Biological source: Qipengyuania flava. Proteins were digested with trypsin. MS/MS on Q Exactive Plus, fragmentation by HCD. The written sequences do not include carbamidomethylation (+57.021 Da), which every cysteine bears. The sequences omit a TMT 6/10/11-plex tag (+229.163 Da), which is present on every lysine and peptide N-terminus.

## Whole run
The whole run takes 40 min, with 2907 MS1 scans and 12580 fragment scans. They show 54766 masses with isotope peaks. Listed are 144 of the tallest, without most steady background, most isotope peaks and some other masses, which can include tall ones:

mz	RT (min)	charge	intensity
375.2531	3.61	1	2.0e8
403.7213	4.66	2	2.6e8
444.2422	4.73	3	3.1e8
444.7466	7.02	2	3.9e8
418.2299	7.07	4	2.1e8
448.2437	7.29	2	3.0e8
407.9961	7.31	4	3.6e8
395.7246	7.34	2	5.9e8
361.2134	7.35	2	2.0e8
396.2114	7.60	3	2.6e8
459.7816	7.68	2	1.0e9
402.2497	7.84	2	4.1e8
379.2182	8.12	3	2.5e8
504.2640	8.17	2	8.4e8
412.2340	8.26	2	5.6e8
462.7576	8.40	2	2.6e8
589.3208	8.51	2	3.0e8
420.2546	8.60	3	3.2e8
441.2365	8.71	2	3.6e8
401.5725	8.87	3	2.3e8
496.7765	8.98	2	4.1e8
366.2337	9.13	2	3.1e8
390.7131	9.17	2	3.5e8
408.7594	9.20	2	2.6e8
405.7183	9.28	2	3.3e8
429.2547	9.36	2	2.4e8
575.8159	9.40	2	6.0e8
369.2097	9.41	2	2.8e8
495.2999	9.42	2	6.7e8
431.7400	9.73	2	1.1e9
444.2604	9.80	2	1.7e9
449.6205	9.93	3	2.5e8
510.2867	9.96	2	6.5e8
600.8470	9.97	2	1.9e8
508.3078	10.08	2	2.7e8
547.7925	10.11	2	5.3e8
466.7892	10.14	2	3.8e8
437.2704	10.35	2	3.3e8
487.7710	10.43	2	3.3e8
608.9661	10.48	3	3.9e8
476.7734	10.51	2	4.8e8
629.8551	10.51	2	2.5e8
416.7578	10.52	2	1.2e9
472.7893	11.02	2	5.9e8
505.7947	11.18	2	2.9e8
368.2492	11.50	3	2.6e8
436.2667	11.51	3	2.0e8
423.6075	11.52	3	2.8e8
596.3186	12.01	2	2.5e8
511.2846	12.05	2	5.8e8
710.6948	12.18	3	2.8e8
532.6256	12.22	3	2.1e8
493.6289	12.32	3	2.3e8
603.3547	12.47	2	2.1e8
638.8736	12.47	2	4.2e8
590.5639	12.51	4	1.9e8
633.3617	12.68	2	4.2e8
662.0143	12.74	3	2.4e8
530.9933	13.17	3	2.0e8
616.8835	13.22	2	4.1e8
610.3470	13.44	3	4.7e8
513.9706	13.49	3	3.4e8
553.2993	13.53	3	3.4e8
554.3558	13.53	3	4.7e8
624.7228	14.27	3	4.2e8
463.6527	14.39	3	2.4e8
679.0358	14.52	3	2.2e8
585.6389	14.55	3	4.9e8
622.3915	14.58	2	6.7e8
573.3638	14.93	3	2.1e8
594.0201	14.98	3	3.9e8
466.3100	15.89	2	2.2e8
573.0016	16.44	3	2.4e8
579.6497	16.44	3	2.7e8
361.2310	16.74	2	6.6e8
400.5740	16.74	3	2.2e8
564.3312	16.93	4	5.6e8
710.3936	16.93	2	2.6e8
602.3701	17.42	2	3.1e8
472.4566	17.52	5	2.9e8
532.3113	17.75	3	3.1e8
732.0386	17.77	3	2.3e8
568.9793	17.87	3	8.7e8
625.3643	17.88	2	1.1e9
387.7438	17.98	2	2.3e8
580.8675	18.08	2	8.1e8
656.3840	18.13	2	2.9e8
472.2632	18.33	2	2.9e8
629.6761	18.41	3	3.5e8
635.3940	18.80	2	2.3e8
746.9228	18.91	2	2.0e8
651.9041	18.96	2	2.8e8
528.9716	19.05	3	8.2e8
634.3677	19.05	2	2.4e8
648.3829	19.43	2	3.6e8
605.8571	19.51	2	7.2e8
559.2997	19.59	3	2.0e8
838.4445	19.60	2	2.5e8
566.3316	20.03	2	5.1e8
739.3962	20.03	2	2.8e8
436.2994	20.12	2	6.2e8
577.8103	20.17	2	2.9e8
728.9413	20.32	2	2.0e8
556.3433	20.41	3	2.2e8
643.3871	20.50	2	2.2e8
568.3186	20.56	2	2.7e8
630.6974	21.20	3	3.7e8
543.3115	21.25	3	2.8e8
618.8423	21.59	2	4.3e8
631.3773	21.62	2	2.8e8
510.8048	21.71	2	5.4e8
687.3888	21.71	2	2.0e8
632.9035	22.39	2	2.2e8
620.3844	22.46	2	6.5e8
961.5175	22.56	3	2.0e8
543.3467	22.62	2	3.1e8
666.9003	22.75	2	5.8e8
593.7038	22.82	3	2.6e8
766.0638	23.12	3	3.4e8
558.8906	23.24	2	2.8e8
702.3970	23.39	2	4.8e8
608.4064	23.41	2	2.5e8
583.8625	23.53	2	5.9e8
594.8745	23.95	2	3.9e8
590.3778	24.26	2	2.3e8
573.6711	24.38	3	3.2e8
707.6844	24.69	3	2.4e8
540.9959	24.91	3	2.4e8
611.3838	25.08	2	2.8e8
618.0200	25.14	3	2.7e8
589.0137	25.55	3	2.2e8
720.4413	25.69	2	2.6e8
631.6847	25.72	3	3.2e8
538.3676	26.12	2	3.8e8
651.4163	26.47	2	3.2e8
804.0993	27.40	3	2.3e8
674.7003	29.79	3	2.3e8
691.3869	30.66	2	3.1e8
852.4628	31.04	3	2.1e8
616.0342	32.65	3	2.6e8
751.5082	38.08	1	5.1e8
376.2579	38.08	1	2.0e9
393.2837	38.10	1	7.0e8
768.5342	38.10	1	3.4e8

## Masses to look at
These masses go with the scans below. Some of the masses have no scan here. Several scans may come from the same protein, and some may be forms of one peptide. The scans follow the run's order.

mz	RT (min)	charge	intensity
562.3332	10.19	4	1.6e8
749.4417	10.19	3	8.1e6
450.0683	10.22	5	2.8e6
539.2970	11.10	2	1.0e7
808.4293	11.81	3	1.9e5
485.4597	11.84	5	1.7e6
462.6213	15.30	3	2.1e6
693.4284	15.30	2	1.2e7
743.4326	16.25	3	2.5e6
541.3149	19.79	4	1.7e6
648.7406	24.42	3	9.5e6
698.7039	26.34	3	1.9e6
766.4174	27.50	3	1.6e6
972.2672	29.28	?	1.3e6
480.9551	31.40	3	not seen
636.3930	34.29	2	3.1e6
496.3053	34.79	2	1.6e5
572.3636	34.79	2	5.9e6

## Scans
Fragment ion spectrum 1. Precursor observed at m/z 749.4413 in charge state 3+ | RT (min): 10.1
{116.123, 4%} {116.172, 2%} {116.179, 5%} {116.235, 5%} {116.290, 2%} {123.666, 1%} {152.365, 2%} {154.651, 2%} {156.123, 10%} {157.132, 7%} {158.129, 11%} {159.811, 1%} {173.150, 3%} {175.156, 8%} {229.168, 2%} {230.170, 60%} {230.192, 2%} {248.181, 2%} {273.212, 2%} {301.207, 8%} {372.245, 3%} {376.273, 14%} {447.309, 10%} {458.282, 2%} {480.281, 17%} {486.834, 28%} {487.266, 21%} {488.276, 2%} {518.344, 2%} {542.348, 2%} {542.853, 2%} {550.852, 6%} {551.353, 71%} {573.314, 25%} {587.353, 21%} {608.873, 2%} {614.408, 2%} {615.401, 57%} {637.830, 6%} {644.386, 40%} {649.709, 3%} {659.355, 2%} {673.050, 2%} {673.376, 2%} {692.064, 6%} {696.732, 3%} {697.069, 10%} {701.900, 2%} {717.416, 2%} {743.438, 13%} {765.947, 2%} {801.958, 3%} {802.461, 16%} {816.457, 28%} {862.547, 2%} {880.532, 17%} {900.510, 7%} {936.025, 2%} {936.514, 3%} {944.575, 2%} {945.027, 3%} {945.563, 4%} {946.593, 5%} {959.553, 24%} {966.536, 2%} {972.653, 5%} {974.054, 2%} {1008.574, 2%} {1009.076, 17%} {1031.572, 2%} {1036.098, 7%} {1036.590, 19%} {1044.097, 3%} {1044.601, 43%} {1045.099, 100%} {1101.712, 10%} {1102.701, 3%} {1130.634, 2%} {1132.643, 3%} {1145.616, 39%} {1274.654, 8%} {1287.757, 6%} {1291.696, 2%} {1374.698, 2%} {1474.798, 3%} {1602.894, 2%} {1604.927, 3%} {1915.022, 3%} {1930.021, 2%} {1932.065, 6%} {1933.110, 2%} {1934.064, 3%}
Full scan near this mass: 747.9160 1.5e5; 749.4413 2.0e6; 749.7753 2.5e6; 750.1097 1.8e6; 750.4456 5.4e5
Possible sequences:
1) AADKDADEKPAAK - near certain, 99%
Ions assigned:
230.170 cleaved tag
273.212 a1
301.207 b1
372.245 b2
376.273 y1
447.309 y2
480.281 b5^2
486.834 y5^2
487.266 b3
518.344 y3
542.348 y6-18^2
542.853 y6-17^2
551.353 y6^2
573.314 b7^2
587.353 y10^3
608.873 y7^2
615.401 y4
637.830 b8^2
644.386 y8^2
659.355 int. ADKD
701.900 y9^2
743.438 precursor-18^3
816.457 b9^2
880.532 y10^2
900.510 b11^2
936.025 b12^2
959.553 b5
972.653 y5
1101.712 y6
1145.616 b7
1274.654 b8
1287.757 y8

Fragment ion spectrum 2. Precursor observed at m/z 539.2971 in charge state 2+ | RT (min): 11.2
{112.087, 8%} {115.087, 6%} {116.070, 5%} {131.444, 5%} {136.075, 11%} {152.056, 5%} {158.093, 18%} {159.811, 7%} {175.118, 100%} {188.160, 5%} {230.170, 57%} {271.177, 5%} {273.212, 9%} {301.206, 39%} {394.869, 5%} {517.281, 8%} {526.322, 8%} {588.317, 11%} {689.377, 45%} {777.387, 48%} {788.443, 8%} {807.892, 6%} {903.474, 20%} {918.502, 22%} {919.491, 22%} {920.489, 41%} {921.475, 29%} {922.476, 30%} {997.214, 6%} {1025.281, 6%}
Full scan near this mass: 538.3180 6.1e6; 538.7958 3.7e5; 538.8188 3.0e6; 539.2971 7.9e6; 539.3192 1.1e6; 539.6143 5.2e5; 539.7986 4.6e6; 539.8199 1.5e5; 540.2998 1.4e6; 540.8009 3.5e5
Possible sequences:
1) APAGYVDR - likely, 75%
Ions assigned:
112.087 immonium R-17
136.075 immonium Y
158.093 y1-17
175.118 y1
230.170 cleaved tag
273.212 a1
301.206 b1
526.322 b4
689.377 b5
777.387 y7
788.443 b6
903.474 b7

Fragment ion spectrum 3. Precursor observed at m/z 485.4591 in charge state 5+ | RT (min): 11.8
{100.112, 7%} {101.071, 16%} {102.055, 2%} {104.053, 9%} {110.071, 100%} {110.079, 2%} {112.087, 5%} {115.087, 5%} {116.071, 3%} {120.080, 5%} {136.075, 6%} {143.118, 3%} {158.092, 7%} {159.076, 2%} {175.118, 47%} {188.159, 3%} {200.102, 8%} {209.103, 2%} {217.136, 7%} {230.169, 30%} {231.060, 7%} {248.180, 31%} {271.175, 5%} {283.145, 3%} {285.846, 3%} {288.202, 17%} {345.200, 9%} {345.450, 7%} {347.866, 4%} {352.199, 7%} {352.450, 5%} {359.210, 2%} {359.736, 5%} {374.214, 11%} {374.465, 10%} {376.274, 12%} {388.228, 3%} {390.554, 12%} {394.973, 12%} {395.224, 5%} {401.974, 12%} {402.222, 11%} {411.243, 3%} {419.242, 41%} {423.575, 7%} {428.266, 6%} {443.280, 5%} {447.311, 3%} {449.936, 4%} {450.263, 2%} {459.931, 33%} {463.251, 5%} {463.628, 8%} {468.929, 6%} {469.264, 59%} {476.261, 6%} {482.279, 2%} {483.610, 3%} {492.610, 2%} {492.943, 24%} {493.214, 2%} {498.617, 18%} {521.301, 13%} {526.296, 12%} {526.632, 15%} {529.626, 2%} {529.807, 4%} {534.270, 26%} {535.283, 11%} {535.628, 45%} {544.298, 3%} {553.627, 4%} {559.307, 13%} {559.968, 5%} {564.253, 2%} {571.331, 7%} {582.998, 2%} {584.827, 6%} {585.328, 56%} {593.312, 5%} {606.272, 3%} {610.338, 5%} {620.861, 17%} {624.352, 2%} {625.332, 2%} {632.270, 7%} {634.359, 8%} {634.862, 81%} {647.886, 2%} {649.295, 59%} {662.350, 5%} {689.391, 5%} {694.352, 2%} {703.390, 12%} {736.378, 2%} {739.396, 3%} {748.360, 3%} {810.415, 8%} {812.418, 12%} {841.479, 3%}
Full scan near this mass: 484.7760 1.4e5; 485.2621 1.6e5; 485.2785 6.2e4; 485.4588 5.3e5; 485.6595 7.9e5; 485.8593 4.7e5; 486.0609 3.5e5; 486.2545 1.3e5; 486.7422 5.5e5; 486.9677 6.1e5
Possible sequences:
1) KMHGEQVHAQAVN(deam)DMIR - very likely, 90%
Ions assigned:
101.071 immonium Q
102.055 immonium E
104.053 immonium M
110.071 immonium H
112.087 immonium R-17
158.092 y1-17
175.118 y1
200.102 int. AQ
209.103 int. HA
230.169 cleaved tag
231.060 int. N(deam)D
271.175 y2-17
285.846 b3^3
288.202 y2
347.866 b5^3
359.736 b2^2
390.554 b6^3
419.242 y3
423.575 b7^3
428.266 b3^2
469.264 b8^3
492.943 b9^3
521.301 b5^2
534.270 y4
535.628 b10^3
559.307 b11^3
585.328 b6^2
632.270 y5-17
634.862 b7^2
649.295 y5
703.390 b8^2
748.360 y6

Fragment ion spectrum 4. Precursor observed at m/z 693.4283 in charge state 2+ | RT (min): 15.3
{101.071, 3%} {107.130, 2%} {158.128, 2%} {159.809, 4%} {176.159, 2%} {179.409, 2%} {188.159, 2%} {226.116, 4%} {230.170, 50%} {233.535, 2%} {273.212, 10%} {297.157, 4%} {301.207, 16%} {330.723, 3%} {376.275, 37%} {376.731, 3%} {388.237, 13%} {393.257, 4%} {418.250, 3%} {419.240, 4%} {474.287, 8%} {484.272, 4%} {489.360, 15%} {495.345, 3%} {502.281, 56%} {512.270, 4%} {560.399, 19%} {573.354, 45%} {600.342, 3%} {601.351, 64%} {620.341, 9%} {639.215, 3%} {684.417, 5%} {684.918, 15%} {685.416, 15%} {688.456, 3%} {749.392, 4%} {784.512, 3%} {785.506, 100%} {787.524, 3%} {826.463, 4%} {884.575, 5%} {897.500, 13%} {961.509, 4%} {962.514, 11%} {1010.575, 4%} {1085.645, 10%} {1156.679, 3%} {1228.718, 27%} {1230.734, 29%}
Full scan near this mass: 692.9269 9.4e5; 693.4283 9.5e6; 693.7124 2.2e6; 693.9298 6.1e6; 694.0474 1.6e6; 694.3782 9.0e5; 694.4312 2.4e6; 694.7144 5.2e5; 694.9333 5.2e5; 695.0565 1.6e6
Possible sequences:
1) ASNVPQALK - near certain, 99%
Ions assigned:
101.071 immonium Q
226.116 int. PQ
230.170 cleaved tag
273.212 a1
297.157 int. PQA
301.207 b1
376.275 y1
388.237 b2
393.257 y5^2
474.287 a3
484.272 b3-18
489.360 y2
502.281 b3
560.399 y3
573.354 a4
601.351 b4
684.417 precursor-18^2
684.918 precursor-17^2
685.416 precursor-17^2 isotope
688.456 y4
785.506 y5
826.463 b6
884.575 y6
897.500 b7
1010.575 b8
1085.645 y8

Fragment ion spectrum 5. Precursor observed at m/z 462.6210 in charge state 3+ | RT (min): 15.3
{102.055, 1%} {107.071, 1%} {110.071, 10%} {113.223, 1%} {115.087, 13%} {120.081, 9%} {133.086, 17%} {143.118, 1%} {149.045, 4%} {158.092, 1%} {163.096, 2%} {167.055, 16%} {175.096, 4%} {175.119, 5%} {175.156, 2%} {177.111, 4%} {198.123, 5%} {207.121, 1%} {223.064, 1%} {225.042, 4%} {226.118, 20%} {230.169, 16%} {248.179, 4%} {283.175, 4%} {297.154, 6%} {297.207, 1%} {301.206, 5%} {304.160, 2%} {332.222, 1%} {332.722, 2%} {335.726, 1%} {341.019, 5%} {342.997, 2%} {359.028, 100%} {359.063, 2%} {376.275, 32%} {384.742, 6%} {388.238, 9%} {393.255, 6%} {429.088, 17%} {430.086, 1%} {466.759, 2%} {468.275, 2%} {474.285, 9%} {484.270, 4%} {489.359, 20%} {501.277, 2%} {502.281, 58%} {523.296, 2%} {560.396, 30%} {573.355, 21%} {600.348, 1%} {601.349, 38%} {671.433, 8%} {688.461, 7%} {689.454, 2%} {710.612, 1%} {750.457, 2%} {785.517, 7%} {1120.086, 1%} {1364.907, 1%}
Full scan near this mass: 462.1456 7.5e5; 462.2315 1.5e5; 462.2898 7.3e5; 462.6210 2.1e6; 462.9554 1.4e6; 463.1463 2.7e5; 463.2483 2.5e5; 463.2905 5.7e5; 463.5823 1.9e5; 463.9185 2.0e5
The same neutral mass as scan 4, in a different charge state and at about the same time. Recurring here: that scan's b2, b3, b4, y1, y2, y3, y4 and y5^2.
Possible sequences:
1) ASNVPQALK - near certain, 99%
Ions assigned:
198.123 int. PQ-28
226.118 int. PQ
230.169 cleaved tag
297.154 int. PQA
301.206 b1
376.275 y1
384.742 y5-17^2
388.238 b2
393.255 y5^2
474.285 a3
484.270 b3-18
489.359 y2
502.281 b3
560.396 y3
573.355 a4
601.349 b4
671.433 y4-17
688.461 y4

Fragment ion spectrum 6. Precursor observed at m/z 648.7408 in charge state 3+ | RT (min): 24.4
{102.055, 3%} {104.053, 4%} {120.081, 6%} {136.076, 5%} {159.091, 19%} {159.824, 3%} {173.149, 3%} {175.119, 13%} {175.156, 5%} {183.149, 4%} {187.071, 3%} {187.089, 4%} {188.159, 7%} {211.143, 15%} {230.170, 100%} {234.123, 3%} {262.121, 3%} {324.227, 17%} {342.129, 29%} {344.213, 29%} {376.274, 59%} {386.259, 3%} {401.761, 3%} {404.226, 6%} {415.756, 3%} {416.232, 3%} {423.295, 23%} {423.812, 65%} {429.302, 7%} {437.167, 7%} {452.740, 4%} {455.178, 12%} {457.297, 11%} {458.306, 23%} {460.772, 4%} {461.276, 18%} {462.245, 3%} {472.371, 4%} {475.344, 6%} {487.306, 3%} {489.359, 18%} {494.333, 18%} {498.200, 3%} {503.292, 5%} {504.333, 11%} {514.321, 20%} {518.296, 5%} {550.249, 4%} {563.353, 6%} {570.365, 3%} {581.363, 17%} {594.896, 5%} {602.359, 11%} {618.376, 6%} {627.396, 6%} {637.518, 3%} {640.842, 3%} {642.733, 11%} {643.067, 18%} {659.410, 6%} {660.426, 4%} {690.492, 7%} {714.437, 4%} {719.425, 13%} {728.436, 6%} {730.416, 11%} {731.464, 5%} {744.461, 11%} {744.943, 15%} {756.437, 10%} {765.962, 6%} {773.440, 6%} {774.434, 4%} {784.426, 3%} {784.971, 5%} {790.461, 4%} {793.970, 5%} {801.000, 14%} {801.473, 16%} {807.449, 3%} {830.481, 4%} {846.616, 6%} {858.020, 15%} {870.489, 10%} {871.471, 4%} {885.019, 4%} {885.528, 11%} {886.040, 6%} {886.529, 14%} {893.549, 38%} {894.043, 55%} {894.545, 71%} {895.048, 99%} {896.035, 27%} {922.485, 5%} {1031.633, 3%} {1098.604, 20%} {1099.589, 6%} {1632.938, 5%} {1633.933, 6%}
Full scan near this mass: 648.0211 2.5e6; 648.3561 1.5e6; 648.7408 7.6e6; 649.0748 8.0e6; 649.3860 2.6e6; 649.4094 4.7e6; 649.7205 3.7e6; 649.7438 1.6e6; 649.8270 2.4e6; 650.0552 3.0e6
Possible sequences:
1) NLGLENLDKLK - near certain, 99%
Ions assigned:
102.055 immonium E
230.170 cleaved tag
344.213 b1
376.274 y1
423.812 y3^2
429.302 a2
457.297 b2
489.359 y2
514.321 b3
594.896 y6^2
627.396 b4
642.733 precursor-18^3
643.067 precursor-17^3
659.410 y7^2
719.425 b9-18^2
728.436 b9^2
744.461 y9^2
756.437 b5
784.971 b10^2
801.000 y10^2
846.616 y3
870.489 b6
1098.604 b8

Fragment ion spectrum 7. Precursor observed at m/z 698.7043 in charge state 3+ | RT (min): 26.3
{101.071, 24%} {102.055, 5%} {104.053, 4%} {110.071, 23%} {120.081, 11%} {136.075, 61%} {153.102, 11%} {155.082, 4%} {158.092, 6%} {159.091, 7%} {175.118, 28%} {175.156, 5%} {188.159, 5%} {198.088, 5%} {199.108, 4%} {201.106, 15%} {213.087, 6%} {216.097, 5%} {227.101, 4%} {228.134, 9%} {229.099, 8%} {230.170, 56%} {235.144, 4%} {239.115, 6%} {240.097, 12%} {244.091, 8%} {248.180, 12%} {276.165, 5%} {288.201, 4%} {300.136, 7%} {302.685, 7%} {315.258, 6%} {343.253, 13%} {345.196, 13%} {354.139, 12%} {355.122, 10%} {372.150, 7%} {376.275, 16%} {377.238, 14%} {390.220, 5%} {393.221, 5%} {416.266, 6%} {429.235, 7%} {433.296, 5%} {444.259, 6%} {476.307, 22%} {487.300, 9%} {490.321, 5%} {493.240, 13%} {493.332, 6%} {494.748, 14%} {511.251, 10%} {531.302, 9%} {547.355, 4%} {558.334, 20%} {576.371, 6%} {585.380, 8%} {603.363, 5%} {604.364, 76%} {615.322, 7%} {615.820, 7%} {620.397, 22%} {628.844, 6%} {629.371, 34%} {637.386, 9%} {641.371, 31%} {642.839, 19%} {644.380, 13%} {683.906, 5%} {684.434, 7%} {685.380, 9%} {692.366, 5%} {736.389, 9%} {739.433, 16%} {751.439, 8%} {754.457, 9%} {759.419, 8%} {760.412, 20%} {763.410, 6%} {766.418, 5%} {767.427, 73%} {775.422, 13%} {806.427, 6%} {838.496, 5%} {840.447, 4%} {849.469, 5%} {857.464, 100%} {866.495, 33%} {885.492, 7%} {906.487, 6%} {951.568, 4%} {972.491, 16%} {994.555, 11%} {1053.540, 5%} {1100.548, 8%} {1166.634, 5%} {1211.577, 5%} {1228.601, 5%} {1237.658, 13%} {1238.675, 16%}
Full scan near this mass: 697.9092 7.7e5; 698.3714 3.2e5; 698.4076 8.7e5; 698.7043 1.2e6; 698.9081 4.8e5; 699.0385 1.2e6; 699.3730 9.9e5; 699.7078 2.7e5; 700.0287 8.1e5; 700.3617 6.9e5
Possible sequences:
1) FVQYVQQDPMAAAQLR - near certain, 99%
Ions assigned:
101.071 immonium Q
104.053 immonium M
120.081 immonium F
136.075 immonium Y
158.092 y1-17
175.118 y1
201.106 int. PM-28
213.087 int. DP
216.097 int. QD-28
228.134 int. VQ
229.099 int. PM
230.170 cleaved tag
244.091 int. QD
288.201 y2
300.136 int. PMA
372.150 int. QQD
377.238 b1
429.235 y8^2
476.307 b2
487.300 y4
558.334 y5
576.371 a3
604.364 b3
629.371 y6
739.433 a4
760.412 y7
767.427 b4
838.496 a5
849.469 b5-17
857.464 y8
866.495 b5
972.491 y9
994.555 b6
1100.548 y10
1211.577 y11-17
1228.601 y11

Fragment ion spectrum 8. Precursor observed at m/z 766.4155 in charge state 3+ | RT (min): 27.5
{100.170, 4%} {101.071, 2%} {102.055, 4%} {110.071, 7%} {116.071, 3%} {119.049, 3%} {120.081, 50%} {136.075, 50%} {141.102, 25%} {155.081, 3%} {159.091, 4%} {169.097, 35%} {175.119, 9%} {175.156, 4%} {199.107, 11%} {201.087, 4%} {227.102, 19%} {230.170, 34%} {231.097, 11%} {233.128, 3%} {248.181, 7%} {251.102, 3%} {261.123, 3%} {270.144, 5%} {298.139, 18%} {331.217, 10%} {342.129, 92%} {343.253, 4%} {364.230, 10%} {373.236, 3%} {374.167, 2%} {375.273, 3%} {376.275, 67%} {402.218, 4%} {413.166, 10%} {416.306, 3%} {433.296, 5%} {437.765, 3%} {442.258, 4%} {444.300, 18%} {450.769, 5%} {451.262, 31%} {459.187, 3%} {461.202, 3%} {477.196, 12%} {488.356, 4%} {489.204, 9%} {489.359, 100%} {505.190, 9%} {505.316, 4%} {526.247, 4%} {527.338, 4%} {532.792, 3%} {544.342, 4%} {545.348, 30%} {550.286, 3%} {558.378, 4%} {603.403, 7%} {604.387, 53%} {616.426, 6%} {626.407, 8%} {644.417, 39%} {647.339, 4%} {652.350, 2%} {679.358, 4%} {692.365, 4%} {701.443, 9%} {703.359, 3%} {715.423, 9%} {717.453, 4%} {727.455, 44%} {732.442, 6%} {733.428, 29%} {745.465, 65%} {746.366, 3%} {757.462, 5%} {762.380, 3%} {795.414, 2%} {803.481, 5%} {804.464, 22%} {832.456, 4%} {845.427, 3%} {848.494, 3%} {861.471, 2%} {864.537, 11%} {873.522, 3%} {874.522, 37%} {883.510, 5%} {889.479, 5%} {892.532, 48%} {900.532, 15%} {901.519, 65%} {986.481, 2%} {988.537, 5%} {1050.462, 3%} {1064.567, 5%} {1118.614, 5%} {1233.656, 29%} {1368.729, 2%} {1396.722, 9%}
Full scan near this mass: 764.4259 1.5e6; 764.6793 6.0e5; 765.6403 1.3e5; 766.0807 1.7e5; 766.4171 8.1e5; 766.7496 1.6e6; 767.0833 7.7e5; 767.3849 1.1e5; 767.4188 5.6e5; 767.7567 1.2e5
Possible sequences:
1) TITVTFPEDYPAEN(deam)LK - near certain, 99%
Ions assigned:
102.055 immonium E
120.081 immonium F
136.075 immonium Y
141.102 int. PA-28
169.097 int. PA
199.107 int. PE-28
201.087 int. AE
227.102 int. PE
230.170 cleaved tag
233.128 int. YP-28
261.123 int. YP
298.139 int. PAE
331.217 b1
342.129 int. PED
374.167 int. FPE
376.275 y1
413.166 int. PAEN(deam)
416.306 a2
442.258 y6-18^2
444.300 b2
451.262 y6^2
461.202 int. YPAE
489.359 y2
505.190 int. PEDY
526.247 int. PAEN(deam)L
527.338 b3-18
532.792 y7^2
545.348 b3
604.387 y3
616.426 a4
626.407 b4-18
644.417 b4
703.359 y10^2
715.423 y4-18
727.455 b5-18
733.428 y4
745.465 b5
804.464 y5
864.537 a6
874.522 b6-18
883.510 y6-18
892.532 b6
901.519 y6
1233.656 b9
1368.729 a10
1396.722 b10

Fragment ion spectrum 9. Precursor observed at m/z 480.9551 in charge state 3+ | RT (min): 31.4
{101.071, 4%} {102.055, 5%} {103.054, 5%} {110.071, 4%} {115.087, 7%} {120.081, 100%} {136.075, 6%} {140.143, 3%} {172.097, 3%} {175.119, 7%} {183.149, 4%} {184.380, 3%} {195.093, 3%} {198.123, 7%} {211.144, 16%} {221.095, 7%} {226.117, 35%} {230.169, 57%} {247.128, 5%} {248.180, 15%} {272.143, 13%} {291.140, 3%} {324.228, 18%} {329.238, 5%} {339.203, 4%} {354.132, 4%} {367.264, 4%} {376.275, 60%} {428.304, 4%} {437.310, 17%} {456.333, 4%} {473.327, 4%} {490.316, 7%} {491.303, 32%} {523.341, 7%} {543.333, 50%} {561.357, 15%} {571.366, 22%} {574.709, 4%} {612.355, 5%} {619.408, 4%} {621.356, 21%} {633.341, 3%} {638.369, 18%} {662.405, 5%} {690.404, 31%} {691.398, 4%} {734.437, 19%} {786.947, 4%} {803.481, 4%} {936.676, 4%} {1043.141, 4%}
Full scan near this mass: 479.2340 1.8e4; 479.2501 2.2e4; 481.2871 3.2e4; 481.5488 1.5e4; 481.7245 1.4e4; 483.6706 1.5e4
Possible sequences:
1) VVDFLFDK - near certain, 99%
Ions assigned:
120.081 immonium F
230.169 cleaved tag
329.238 b1
376.275 y1
428.304 b2
491.303 y2
543.333 b3
638.369 y3
662.405 a4
690.404 b4
803.481 b5

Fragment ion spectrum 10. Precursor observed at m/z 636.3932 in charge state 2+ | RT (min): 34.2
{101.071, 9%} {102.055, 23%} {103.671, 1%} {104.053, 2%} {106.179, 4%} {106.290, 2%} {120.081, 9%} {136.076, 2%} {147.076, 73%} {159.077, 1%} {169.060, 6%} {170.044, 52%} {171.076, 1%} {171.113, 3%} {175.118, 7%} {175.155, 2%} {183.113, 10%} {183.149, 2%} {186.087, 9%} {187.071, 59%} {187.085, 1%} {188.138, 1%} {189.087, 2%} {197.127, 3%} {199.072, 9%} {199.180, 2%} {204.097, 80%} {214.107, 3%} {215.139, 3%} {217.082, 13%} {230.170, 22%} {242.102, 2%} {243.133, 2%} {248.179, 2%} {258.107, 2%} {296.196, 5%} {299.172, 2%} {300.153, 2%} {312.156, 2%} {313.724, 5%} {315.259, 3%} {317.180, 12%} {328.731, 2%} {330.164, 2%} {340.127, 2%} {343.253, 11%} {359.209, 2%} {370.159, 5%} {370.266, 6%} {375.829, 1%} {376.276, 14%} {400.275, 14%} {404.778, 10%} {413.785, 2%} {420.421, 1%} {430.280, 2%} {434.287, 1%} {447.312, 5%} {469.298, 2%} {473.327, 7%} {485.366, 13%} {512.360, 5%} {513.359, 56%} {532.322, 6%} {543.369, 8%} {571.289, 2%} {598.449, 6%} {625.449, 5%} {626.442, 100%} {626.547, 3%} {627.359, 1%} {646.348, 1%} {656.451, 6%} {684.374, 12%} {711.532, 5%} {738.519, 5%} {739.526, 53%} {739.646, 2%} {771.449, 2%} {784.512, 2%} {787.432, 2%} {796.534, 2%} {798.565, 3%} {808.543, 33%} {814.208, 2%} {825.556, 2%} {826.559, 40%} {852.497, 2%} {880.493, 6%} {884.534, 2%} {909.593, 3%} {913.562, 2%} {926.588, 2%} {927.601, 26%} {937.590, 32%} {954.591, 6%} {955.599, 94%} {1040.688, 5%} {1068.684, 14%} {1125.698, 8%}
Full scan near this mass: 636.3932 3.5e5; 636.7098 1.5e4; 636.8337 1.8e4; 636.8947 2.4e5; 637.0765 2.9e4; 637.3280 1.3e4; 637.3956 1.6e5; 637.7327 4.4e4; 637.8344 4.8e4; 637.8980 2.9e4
Possible sequences:
1) LGLLLSEIGQ - near certain, 99%
Ions assigned:
101.071 immonium Q
102.055 immonium E
147.076 y1
171.113 int. GL
186.087 y2-18
187.071 y2-17
189.087 int. SE-28
199.072 int. SE-18
204.097 y2
215.139 int. EI-28
217.082 int. SE
230.170 cleaved tag
243.133 int. EI
299.172 y3-18
300.153 y3-17
312.156 int. LSE-18
315.259 a1
317.180 y3
330.164 int. LSE
343.253 b1
400.275 b2
485.366 a3
513.359 b3
598.449 a4
626.442 b4
711.532 a5
739.526 b5
798.565 a6
808.543 b6-18
826.559 b6
927.601 a7
937.590 b7-18
955.599 b7
1040.688 a8
1068.684 b8
1125.698 b9

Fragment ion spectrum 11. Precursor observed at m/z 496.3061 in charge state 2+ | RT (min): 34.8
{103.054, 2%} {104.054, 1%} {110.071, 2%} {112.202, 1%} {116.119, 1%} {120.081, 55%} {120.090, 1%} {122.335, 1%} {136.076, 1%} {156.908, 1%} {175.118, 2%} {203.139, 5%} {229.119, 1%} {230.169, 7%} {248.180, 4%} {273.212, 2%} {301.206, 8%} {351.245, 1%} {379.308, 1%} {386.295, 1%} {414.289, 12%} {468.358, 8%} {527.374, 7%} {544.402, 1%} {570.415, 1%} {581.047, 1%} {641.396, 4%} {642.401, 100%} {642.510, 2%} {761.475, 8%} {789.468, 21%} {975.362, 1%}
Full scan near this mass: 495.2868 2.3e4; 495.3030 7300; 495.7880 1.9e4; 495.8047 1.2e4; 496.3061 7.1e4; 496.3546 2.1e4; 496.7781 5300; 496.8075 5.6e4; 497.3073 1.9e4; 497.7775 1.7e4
Possible sequences:
1) ALLDFLA - very likely, 95%
Ions assigned:
120.081 immonium F
203.139 y2
229.119 int. LD
230.169 cleaved tag
273.212 a1
301.206 b1
386.295 a2
414.289 b2
527.374 b3
642.401 b4
761.475 a5
789.468 b5

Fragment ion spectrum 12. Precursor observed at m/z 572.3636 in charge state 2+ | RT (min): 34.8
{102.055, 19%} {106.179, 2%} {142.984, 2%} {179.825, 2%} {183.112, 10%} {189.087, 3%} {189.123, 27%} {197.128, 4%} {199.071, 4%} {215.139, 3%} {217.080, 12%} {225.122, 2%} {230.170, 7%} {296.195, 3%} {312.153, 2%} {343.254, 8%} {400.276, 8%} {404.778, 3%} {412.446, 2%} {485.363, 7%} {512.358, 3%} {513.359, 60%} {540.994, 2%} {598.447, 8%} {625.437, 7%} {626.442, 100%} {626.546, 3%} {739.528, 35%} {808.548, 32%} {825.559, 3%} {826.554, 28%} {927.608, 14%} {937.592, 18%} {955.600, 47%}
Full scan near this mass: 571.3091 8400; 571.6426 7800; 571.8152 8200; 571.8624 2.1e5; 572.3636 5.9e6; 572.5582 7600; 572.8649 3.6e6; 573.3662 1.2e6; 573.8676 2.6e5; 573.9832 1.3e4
Against scan 10, the neutral mass is about 128.06 Da lighter. The peaks in common include that scan's b1, b2, b3, b4, b5, b6 and b7. Shifted by that mass: scan 10's y3 to 189.123 (y2 here).
Possible sequences:
1) LGLLLSEIG - near certain, 99%
Ions assigned:
102.055 immonium E
189.087 int. SE-28
189.123 y2
199.071 int. SE-18
217.080 int. SE
230.170 cleaved tag
343.254 b1
400.276 b2
485.363 a3
513.359 b3
598.447 a4
626.442 b4
739.528 b5
808.548 b6-18
826.554 b6
927.608 a7
937.592 b7-18
955.600 b7

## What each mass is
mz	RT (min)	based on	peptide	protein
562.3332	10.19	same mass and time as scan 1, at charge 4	AADKDADEKPAAK	tig
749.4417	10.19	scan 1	AADKDADEKPAAK	tig
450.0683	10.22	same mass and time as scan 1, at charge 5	AADKDADEKPAAK	tig
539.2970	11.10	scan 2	APAGYVDR (uncertain)	Uncharacterized protein (A0A5P6N8N4), if the peptide is right
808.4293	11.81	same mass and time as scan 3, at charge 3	KMHGEQVHAQAVN(deam)DMIR	tig
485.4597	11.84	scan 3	KMHGEQVHAQAVN(deam)DMIR	tig
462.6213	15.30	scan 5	ASNVPQALK	Uncharacterized protein (A0A5P6N8N4)
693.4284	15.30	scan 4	ASNVPQALK	Uncharacterized protein (A0A5P6N8N4)
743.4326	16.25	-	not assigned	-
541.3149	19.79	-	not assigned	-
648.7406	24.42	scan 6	NLGLENLDKLK	tig
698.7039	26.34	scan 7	FVQYVQQDPMAAAQLR	tig
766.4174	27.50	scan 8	TITVTFPEDYPAEN(deam)LK	tig
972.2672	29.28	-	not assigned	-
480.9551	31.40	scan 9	VVDFLFDK	tig
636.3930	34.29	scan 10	LGLLLSEIGQ	tig
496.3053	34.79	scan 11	ALLDFLA	Uncharacterized protein (A0A5P6N8N4)
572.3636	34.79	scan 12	LGLLLSEIG	tig

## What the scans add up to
- Scans 1, 3, 6, 7, 8, 9, 10 and 12: 8 peptides of Trigger factor (tig, A0A5P6NCR0, Qipengyuania flava). These scans cover residues 56-72, 215-230, 258-268, 353-362, 392-407, 415-422 and 469-481 of its 523 residues.
- Scans 4, 5 and 11: 2 peptides of Uncharacterized protein (D0Y83_03225, A0A5P6N8N4, Qipengyuania flava). These scans cover residues 114-122 and 301-307 of its 309 residues. Scan 2 may belong here too.